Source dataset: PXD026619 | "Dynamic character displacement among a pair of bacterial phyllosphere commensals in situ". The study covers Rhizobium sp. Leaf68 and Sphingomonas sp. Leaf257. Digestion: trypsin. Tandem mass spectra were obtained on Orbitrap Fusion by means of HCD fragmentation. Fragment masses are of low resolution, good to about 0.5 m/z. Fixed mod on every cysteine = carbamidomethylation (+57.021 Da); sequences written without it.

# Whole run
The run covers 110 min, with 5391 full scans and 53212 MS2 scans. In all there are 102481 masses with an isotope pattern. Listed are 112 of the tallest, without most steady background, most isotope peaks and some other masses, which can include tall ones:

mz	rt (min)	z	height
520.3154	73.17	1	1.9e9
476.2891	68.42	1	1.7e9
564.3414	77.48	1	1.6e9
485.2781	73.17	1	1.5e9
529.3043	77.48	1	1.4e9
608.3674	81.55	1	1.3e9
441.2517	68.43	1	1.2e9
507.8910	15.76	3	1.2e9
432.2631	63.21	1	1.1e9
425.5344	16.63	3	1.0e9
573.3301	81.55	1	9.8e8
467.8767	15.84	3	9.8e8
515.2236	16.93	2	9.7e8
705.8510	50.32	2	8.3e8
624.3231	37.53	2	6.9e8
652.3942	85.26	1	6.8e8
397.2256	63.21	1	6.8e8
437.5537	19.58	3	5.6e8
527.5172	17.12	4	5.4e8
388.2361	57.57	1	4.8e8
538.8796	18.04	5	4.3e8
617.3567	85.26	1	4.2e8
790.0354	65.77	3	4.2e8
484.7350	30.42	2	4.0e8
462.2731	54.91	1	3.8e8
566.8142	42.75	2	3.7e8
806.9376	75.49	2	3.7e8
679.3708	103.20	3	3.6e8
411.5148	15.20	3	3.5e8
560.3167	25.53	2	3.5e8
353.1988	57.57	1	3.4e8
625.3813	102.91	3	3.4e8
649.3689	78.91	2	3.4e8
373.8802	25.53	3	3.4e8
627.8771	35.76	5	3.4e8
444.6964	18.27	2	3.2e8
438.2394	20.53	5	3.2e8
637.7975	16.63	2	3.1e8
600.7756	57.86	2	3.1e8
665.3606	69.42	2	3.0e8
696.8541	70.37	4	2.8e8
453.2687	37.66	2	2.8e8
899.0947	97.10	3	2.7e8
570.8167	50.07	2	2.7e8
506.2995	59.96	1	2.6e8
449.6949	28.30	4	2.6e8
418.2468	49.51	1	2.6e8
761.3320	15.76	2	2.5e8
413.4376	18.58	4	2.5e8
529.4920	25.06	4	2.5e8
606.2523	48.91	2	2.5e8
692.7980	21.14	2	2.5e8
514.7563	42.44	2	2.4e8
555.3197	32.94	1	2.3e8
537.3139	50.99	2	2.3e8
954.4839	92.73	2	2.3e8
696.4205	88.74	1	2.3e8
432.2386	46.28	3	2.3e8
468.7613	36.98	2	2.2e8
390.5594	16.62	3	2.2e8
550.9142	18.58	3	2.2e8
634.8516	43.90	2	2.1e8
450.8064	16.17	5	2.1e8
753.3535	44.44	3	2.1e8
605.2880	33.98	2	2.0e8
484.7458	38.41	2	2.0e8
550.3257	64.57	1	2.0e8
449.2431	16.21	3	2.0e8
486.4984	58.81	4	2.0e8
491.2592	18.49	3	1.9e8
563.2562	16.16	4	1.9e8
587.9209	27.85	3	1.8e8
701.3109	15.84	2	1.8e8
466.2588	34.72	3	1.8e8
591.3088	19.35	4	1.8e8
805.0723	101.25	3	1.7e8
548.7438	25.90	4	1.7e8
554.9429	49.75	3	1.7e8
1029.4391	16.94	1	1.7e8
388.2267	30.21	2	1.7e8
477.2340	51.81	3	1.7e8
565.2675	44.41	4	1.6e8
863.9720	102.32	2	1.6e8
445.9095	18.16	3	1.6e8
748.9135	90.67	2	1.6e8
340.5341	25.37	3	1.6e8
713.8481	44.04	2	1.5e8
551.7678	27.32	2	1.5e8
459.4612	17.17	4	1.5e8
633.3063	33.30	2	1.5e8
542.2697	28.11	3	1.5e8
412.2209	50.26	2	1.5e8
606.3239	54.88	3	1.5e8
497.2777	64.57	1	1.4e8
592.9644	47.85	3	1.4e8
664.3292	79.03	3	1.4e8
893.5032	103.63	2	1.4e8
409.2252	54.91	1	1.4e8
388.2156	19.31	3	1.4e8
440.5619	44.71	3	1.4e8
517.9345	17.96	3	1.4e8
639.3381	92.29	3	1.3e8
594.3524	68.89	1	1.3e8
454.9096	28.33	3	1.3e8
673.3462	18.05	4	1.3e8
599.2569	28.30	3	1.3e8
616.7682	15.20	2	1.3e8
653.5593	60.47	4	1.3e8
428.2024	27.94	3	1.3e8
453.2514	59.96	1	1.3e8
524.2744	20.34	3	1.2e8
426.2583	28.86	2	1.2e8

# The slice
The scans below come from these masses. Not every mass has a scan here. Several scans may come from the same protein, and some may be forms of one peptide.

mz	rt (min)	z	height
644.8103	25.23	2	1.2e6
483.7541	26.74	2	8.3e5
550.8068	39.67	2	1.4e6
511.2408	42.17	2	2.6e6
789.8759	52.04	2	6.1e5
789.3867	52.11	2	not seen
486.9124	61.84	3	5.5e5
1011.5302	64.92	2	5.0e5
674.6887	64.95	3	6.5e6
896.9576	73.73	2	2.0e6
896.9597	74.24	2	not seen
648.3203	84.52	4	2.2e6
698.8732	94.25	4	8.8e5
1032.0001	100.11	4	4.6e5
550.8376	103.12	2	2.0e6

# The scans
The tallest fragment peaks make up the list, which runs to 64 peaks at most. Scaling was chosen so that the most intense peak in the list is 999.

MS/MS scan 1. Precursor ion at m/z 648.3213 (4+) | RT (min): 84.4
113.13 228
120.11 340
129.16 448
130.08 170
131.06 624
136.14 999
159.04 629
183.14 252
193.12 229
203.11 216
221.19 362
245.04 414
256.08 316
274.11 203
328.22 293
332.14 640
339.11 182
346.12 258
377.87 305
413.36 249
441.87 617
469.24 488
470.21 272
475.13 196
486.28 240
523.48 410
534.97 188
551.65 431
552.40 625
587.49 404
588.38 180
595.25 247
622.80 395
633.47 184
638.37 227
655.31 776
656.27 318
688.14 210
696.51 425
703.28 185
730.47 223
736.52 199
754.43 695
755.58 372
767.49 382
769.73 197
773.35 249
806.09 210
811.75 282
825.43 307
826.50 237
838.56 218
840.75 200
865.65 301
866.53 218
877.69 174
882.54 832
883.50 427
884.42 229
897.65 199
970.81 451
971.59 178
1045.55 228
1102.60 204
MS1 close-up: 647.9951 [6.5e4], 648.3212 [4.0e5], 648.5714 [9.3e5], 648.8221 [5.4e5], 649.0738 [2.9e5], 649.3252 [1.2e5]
Putative peptide: unknown

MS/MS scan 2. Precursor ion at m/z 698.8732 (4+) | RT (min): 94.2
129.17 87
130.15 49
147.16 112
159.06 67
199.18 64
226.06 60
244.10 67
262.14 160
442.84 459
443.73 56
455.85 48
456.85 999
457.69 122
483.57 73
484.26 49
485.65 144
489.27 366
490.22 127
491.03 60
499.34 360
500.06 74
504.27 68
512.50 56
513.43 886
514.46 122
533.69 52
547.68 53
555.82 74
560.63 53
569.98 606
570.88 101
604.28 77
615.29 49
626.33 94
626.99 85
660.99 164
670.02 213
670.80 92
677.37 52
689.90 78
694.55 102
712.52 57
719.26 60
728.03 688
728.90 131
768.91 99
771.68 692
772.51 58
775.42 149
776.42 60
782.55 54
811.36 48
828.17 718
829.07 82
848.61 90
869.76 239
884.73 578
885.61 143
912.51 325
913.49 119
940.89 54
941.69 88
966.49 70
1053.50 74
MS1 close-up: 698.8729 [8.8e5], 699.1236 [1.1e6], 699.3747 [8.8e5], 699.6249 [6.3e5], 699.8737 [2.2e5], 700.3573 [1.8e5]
Putative peptide: DAGFRIDHLLLSPQAADRLVDAGVDK
How sure: secure, 99%
Source protein: Exodeoxyribonuclease III (xth, A0ABU5LRS5, Sphingomonas sanguinis)
Assigned peaks:
y1-H2O: 129.17
y1: 147.16
a2: 159.06
b3-H2O: 226.06
b3: 244.10
y2: 262.14
b8 2+: 456.85
y14 3+: 485.65
y5: 489.27
y5 13C: 490.22
b9 2+: 513.43
b10 2+: 569.98
y6: 604.28
b11 2+: 626.33
b12 2+: 670.02
prec-H2O 4+: 694.55
y14 2+: 728.03
b21 3+: 768.91
y15 2+: 771.68
b7: 775.42
b7 13C: 776.42
b14 2+: 782.55
y16 2+: 828.17
y24 3+: 869.76
y17 2+: 884.73
b8: 912.51
b8 13C: 913.49

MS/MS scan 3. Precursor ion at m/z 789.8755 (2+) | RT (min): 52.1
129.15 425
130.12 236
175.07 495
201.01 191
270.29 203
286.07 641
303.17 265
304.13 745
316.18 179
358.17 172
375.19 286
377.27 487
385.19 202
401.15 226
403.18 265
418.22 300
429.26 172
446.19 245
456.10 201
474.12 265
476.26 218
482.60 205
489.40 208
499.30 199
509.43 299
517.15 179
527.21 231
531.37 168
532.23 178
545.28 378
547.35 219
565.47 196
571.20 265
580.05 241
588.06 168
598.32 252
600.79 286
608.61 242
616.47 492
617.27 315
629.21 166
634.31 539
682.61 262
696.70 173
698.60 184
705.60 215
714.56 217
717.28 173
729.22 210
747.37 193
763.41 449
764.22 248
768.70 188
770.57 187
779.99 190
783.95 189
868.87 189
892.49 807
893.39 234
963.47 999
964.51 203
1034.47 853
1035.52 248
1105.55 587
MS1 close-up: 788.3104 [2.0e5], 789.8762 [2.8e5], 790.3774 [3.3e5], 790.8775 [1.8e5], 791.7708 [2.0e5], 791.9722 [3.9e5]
Putative peptide: SSEVAAAAEQ[Deamidated]SAVAMR
How sure: secure, 99%
Source protein: Methyl-accepting chemotaxis protein (N4G62_11940, A0ABU5LS30, Sphingomonas sanguinis)
Assigned peaks:
b2 or y1: 175.07
b3-H2O: 286.07
b3: 304.13
a4: 375.19
y3: 377.27
b4-H2O: 385.19
b4: 403.18
a5: 446.19
b5: 474.12
y4: 476.26
b6-H2O: 527.21
b6: 545.28
y5: 547.35
b7-H2O: 598.32
y6: 634.31
y7: 763.41
y7 13C: 764.22
y8: 892.49
y8 13C: 893.39
y9: 963.47
y9 13C: 964.51
y10: 1034.47
y10 13C: 1035.52
y11: 1105.55

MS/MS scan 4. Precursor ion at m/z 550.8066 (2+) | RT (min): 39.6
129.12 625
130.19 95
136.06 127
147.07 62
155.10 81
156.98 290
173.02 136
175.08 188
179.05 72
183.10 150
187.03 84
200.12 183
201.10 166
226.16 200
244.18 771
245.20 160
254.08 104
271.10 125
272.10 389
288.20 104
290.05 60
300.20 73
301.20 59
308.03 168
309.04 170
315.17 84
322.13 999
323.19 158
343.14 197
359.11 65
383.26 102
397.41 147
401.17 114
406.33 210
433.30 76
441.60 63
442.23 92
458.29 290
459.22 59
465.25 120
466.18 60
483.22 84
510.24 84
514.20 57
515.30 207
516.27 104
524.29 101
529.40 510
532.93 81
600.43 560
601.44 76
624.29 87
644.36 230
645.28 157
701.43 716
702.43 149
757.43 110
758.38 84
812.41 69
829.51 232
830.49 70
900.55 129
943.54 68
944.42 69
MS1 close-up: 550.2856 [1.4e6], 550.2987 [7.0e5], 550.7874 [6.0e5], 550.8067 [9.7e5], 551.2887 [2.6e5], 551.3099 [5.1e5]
Putative peptide: EAAQTAAGLIR
How sure: secure, 99%
Source protein: Methyl-accepting chemotaxis protein (N4G62_11940, A0ABU5LS30, Sphingomonas sanguinis)
Assigned peaks:
a2: 173.02
y1: 175.08
b2-H2O: 183.10
b2: 201.10
a3: 244.18
b3-H2O: 254.08
b3: 272.10
y2: 288.20
y3-H2O or b4-NH3: 383.26
y3: 401.17
y4: 458.29
y4 13C: 459.22
b5-H2O: 483.22
y5: 529.40
y6: 600.43
y6 13C: 601.44
y7: 701.43
y7 13C: 702.43
y8-NH3: 812.41
y8: 829.51
y8 13C: 830.49
y9: 900.55

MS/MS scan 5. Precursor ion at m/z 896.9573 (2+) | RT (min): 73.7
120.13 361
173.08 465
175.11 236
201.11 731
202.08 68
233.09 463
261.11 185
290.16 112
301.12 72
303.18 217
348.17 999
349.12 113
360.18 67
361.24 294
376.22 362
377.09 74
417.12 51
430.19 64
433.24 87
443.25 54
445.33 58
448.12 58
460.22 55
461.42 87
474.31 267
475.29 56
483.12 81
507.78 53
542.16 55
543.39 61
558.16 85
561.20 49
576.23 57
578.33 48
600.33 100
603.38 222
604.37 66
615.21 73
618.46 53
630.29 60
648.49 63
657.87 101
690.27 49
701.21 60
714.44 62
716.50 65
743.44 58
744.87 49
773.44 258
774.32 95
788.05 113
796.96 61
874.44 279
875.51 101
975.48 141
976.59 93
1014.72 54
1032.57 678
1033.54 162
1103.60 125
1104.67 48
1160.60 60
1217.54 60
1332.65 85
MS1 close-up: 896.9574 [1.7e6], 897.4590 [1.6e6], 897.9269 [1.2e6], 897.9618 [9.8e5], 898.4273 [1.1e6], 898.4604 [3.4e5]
Putative peptide: TVFIDGGAGTTGLEIADR
How sure: secure, 99%
Source protein: N-acetyl-gamma-glutamyl-phosphate reductase (argC, A0A147IRH1, Sphingomonas sanguinis)
Assigned peaks:
F immonium: 120.13
a2: 173.08
y1: 175.11
b2: 201.11
y2: 290.16
b3: 348.17
y3: 361.24
a4: 433.24
b4-H2O: 443.25
b4: 461.42
y4: 474.31
y4 13C: 475.29
y10-H2O 2+: 507.78
y11-H2O 2+: 543.39
b5-H2O: 558.16
b5: 576.23
y13-H2O 2+: 600.33
y5: 603.38
y5 13C: 604.37
b6-H2O: 615.21
y14-H2O 2+: 657.87
b7: 690.27
y15-H2O 2+: 714.44
y6: 716.50
b8-H2O: 743.44
y7: 773.44
y7 13C: 774.32
y16-H2O 2+: 788.05
y16 2+: 796.96
y8: 874.44
y8 13C: 875.51
y9: 975.48
y9 13C: 976.59
y10: 1032.57
y10 13C: 1033.54
y11: 1103.60
y11 13C: 1104.67
y12: 1160.60
y13: 1217.54
y14: 1332.65

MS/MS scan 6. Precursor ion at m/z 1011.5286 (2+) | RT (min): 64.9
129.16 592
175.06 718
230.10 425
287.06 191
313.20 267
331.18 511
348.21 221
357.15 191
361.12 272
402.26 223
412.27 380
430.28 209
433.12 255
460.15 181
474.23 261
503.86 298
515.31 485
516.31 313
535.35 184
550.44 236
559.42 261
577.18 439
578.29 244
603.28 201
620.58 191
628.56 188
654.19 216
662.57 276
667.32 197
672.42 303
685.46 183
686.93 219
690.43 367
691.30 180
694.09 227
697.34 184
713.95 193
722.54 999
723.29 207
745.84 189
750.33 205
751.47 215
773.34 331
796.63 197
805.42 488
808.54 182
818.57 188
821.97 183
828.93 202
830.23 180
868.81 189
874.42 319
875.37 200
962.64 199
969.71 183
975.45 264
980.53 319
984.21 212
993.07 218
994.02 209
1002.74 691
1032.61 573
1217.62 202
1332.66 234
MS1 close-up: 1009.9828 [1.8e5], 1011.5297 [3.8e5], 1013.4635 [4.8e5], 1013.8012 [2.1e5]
Relative to scan 5, the neutral mass is about 229.14 Da heavier. Shared peaks include scan 5's y4, y5, y7, y8, y9, y10, y13 and y14. Shifted by that mass: scan 5's b2 to 430.28 (b4 here), b3 to 577.18 (b5 here), b4 to 690.43 (b6 here), b5 to 805.42 (b7 here).
Putative peptide: TKTVFIDGGAGTTGLEIADR
How sure: secure, 99%
Source protein: N-acetyl-gamma-glutamyl-phosphate reductase (argC, A0A147IRH1, Sphingomonas sanguinis)
Assigned peaks:
y1: 175.06
b2: 230.10
b3-H2O: 313.20
b3: 331.18
y3: 361.12
a4: 402.26
b4-H2O: 412.27
b4: 430.28
y4: 474.23
b5: 577.18
y5: 603.28
b6-H2O: 672.42
b6: 690.43
b6 13C: 691.30
y15 2+: 723.29
y7: 773.34
b7: 805.42
y8: 874.42
y8 13C: 875.37
y9: 975.45
prec-H2O 2+: 1002.74
y10: 1032.61
y13: 1217.62
y14: 1332.66

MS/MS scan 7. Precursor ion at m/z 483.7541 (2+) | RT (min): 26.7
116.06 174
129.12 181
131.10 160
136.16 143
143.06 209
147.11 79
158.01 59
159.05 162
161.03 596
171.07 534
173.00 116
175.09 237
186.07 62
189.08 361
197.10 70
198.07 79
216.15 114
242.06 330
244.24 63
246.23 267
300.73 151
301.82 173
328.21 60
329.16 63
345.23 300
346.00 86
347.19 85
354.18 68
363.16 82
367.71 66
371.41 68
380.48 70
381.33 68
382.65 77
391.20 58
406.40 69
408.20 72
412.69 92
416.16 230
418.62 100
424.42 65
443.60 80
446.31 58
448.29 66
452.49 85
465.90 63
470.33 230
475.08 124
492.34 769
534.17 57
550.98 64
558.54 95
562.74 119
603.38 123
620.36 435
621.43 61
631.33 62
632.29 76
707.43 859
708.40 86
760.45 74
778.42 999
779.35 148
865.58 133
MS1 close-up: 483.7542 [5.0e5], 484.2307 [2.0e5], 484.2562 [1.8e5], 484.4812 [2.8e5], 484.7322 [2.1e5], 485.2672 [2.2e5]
Putative peptide: TSASQFVAR
How sure: secure, 99%
Source protein: Methyl-accepting chemotaxis protein (N4G62_11940, A0ABU5LS30, Sphingomonas sanguinis)
Assigned peaks:
y1-NH3: 158.01
a2: 161.03
b2-H2O: 171.07
y1: 175.09
b2: 189.08
b3-H2O: 242.06
y2: 246.23
y3-NH3: 328.21
b4-H2O: 329.16
y3: 345.23
b4: 347.19
y6 2+: 354.18
y4: 492.34
y5-NH3: 603.38
y5: 620.36
y5 13C: 621.43
y6: 707.43
y6 13C: 708.40
y7-H2O: 760.45
y7: 778.42
y7 13C: 779.35
y8: 865.58

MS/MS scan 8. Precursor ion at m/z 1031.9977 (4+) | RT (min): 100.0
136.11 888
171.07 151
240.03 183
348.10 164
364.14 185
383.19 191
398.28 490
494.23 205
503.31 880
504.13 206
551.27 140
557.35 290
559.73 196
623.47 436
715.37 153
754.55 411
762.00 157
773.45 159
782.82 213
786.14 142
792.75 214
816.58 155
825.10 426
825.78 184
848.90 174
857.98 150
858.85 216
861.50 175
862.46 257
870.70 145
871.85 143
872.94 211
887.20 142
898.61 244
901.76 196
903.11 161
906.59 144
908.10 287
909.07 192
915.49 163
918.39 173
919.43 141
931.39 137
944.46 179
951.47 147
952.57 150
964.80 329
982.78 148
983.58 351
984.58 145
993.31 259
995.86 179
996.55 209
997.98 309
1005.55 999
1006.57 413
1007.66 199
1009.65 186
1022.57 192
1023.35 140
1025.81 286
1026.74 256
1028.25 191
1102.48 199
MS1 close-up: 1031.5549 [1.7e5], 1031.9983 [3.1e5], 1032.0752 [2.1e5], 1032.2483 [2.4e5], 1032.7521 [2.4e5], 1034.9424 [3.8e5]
Putative peptide: GLAGEDEDEHSRYLECEVNGLVVASLYLPNGNPQPGPK via the M+1 peak
How sure: probable, 85%
Alternatives: GLAGEDEDEHSRYLECEVN[Deamidated]GLVVASLYLPNGNPQPGPK [outside chance, 5%]
Deamidation and a 13C precursor both add about 1 Da.
Source protein: Exodeoxyribonuclease III (xth, A0ABU5LRS5, Sphingomonas sanguinis)
Assigned peaks for the leading candidate:
Y immonium: 136.11
b2: 171.07
y4: 398.28
y10 2+: 503.31
y6: 623.47
b20 3+: 754.55
b22 3+: 825.10
b16 2+: 931.39
y27 3+ or b17 2+: 995.86
y10: 1005.55
y10 13C: 1006.57
b19 2+: 1102.48

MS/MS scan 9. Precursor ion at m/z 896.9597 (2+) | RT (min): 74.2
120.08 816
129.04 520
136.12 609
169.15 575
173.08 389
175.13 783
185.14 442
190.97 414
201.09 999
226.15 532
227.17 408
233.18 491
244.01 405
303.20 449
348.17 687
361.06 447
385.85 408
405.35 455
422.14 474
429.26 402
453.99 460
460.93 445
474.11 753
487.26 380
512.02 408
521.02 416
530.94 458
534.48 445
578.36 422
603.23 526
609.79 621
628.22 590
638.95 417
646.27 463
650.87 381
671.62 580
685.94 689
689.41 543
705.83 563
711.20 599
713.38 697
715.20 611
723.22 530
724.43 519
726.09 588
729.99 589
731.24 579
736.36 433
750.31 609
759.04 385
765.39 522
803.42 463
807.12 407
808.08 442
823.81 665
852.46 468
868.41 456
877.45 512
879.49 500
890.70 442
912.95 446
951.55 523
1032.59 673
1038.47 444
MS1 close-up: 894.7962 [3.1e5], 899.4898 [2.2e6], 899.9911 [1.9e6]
Same precursor as scan 5. The peaks in common include scan 5's b2, b3, y1, y3, y4, y5 and y10.
Putative peptide: TVFIDGGAGTTGLEIADR
How sure: secure, 98%
Source protein: N-acetyl-gamma-glutamyl-phosphate reductase (argC, A0A147IRH1, Sphingomonas sanguinis)
Assigned peaks:
F immonium: 120.08
a2: 173.08
y1: 175.13
b2: 201.09
b3: 348.17
y3: 361.06
y4: 474.11
y5: 603.23
y10: 1032.59

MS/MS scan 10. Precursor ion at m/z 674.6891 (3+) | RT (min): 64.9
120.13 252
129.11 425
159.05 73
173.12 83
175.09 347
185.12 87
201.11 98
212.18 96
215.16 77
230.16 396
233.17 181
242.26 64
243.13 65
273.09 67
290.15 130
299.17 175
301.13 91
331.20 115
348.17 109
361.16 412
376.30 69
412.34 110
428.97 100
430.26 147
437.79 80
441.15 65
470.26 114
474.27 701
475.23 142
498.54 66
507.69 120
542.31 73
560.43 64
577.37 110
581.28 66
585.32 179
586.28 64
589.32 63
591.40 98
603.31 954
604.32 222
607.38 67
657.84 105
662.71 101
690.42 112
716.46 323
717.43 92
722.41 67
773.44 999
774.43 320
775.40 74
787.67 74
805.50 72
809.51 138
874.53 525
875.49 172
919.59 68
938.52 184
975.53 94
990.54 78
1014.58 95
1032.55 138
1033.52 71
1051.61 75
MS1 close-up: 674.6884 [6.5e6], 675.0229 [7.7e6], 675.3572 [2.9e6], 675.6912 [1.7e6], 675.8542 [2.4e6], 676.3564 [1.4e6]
The same neutral mass as scan 6, at another charge and at about the same time. Recurring here: that scan's y1, y3, y4, y5, y7, y8, y9 and y10.
Putative peptide: TKTVFIDGGAGTTGLEIADR
How sure: secure, 99%
Source protein: N-acetyl-gamma-glutamyl-phosphate reductase (argC, A0A147IRH1, Sphingomonas sanguinis)
Assigned peaks:
F immonium: 120.13
y1: 175.09
b2-H2O: 212.18
b2: 230.16
y2-NH3: 273.09
y2: 290.15
b3: 331.20
y3: 361.16
b4-H2O: 412.34
b4: 430.26
y8 2+: 437.79
y4: 474.27
y4 13C: 475.23
b5: 577.37
y12 2+: 581.28
y5-H2O: 585.32
y5: 603.31
y5 13C: 604.32
y14-H2O 2+: 657.84
b6: 690.42
y6: 716.46
y6 13C: 717.43
y7: 773.44
y7 13C: 774.43
b7: 805.50
y8: 874.53
y8 13C: 875.49
b9: 919.59
y9: 975.53
b10: 990.54
y10: 1032.55
y10 13C: 1033.52

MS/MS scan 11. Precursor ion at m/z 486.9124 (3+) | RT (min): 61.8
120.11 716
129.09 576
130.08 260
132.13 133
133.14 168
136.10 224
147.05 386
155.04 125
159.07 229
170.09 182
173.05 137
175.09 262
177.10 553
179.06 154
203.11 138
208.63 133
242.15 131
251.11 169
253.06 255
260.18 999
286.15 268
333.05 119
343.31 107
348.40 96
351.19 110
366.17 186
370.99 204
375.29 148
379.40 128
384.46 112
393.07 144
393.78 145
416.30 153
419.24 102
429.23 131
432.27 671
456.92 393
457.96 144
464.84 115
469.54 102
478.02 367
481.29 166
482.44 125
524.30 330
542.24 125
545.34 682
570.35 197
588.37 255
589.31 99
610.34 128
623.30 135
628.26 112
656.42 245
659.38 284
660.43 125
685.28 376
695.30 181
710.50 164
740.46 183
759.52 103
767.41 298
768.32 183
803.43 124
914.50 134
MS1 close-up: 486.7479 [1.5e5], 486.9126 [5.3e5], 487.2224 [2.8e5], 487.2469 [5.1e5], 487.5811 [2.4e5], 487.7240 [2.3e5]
Putative peptide: GFDHLDTQLGDLK
How sure: secure, 99%
Source protein: Methyl-accepting chemotaxis protein (N4G62_11940, A0ABU5LS30, Sphingomonas sanguinis)
Assigned peaks:
F immonium: 120.11
y1-H2O: 129.09
y1: 147.05
a2: 177.10
y2-H2O: 242.15
y2: 260.18
b6 2+: 343.31
y3: 375.29
b7 2+: 393.78
y4: 432.27
y5: 545.34
b5 or y10 2+: 570.35
b6: 685.28

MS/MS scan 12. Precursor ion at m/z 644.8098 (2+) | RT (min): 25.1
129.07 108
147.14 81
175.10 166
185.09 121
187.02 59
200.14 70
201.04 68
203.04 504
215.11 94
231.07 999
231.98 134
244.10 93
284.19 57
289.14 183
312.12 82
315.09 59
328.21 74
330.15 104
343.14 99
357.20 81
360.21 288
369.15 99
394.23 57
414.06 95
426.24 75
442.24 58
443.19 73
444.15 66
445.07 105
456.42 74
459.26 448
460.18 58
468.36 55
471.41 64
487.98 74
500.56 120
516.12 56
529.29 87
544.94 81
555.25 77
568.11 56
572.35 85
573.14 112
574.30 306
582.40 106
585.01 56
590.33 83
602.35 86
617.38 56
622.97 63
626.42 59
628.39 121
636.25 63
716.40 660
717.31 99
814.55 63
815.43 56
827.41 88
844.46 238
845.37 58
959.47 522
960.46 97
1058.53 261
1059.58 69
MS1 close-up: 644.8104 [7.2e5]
Putative peptide: TEVDQAADVANR
How sure: secure, 99%
Source protein: Methyl-accepting chemotaxis protein (N4G62_11940, A0ABU5LS30, Sphingomonas sanguinis)
Assigned peaks:
y1: 175.10
a2: 203.04
b2: 231.07
y2: 289.14
b3-H2O: 312.12
b3: 330.15
y3-NH3: 343.14
y3: 360.21
y4-NH3: 442.24
b4: 445.07
y4: 459.26
y4 13C: 460.18
b5-H2O: 555.25
b5: 573.14
y5: 574.30
b6-H2O: 626.42
y6-NH3: 628.39
y7: 716.40
y7 13C: 717.31
y8-NH3: 827.41
y8: 844.46
y8 13C: 845.37
y9: 959.47
y9 13C: 960.46
y10: 1058.53
y10 13C: 1059.58

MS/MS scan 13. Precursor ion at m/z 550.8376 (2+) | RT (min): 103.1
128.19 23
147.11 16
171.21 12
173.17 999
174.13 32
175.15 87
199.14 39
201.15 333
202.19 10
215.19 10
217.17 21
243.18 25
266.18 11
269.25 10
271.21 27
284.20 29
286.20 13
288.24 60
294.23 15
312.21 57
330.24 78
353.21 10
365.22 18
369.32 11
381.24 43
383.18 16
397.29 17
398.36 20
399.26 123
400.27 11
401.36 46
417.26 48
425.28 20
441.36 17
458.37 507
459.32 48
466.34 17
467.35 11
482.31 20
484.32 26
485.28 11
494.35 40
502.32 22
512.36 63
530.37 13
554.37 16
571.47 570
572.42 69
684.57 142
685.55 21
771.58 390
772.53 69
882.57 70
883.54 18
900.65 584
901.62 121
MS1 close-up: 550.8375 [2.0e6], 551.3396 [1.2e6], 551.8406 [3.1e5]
Putative peptide: SIESILGLIR
How sure: secure, 99%
Source protein: Methyl-accepting chemotaxis protein (N4G62_11940, A0ABU5LS30, Sphingomonas sanguinis)
Assigned peaks:
a2: 173.17
y1: 175.15
b2: 201.15
y2-NH3: 271.21
y2: 288.24
b3-H2O: 312.21
b3: 330.24
b4-H2O: 399.26
b4-H2O 13C: 400.27
y3: 401.36
b4: 417.26
y4: 458.37
y4 13C: 459.32
a5: 502.32
b5-H2O: 512.36
b5: 530.37
y5: 571.47
y5 13C: 572.42
y6: 684.57
y6 13C: 685.55
y7: 771.58
y7 13C: 772.53
y8-H2O: 882.57
y8: 900.65
y8 13C: 901.62

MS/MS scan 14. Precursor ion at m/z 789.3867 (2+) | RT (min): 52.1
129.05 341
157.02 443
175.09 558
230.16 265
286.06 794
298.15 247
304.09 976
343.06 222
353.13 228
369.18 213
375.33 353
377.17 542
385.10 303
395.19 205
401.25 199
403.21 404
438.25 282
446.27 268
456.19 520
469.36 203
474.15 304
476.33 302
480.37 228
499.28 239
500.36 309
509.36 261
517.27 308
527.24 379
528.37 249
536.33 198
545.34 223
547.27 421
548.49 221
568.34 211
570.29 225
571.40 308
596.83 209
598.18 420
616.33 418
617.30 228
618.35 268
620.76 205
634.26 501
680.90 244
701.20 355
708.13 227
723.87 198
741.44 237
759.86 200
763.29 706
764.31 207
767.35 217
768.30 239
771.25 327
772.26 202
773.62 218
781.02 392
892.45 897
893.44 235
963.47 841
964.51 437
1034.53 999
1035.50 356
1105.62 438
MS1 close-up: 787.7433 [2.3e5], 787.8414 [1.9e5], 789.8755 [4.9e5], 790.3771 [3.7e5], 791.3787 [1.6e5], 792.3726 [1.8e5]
Compared with scan 3, this peptide measures about 0.98 Da lighter. Shared peaks include that scan's b3, b4, b5, b6, y3, y4, y5 and y6.
Putative peptide: SSEVAAAAEQSAVAMR
How sure: secure, 98%
Source protein: Methyl-accepting chemotaxis protein (N4G62_11940, A0ABU5LS30, Sphingomonas sanguinis)
Assigned peaks:
b2-H2O or y1-H2O: 157.02
y1 or b2: 175.09
b3-H2O: 286.06
b3: 304.09
y3: 377.17
b4-H2O: 385.10
b4: 403.21
y8 2+ or a5: 446.27
b5-H2O: 456.19
b5: 474.15
y4: 476.33
y10 2+ or a6: 517.27
b6-H2O: 527.24
b6: 545.34
y5: 547.27
b7-H2O: 598.18
b7: 616.33
y6: 634.26

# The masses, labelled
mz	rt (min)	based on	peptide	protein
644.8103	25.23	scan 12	TEVDQAADVANR	Methyl-accepting chemotaxis protein (A0ABU5LS30)
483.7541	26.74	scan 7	TSASQFVAR	Methyl-accepting chemotaxis protein (A0ABU5LS30)
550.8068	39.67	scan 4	EAAQTAAGLIR	Methyl-accepting chemotaxis protein (A0ABU5LS30)
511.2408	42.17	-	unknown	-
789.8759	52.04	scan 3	SSEVAAAAEQ[Deamidated]SAVAMR	Methyl-accepting chemotaxis protein (A0ABU5LS30)
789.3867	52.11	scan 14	SSEVAAAAEQSAVAMR	Methyl-accepting chemotaxis protein (A0ABU5LS30)
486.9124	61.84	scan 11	GFDHLDTQLGDLK	Methyl-accepting chemotaxis protein (A0ABU5LS30)
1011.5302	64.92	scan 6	TKTVFIDGGAGTTGLEIADR	argC
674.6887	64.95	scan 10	TKTVFIDGGAGTTGLEIADR	argC
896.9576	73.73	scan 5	TVFIDGGAGTTGLEIADR	argC
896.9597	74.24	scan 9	TVFIDGGAGTTGLEIADR	argC
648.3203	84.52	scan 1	unknown	-
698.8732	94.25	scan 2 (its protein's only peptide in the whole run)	DAGFRIDHLLLSPQAADRLVDAGVDK	xth (rests on one peptide)
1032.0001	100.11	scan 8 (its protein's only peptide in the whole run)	GLAGEDEDEHSRYLECEVNGLVVASLYLPNGNPQPGPK via the M+1 peak	xth (rests on one peptide)
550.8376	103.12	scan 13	SIESILGLIR	Methyl-accepting chemotaxis protein (A0ABU5LS30)

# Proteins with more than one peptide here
- Scans 2 and 8: 2 peptides of Exodeoxyribonuclease III (xth, A0ABU5LRS5, Sphingomonas sanguinis). These scans cover residues 80-117 and 212-237 of its 257 residues.
- Scans 3, 4, 7, 11, 12, 13 and 14: 6 peptides of Methyl-accepting chemotaxis protein (N4G62_11940, A0ABU5LS30, Sphingomonas sanguinis). These scans cover residues 227-253, 260-271, 292-301 and 436-457 of its 460 residues.
- Scans 5, 6, 9 and 10: 2 peptides of N-acetyl-gamma-glutamyl-phosphate reductase (argC, A0A147IRH1, Sphingomonas sanguinis). These scans cover residues 2-21 of its 308 residues.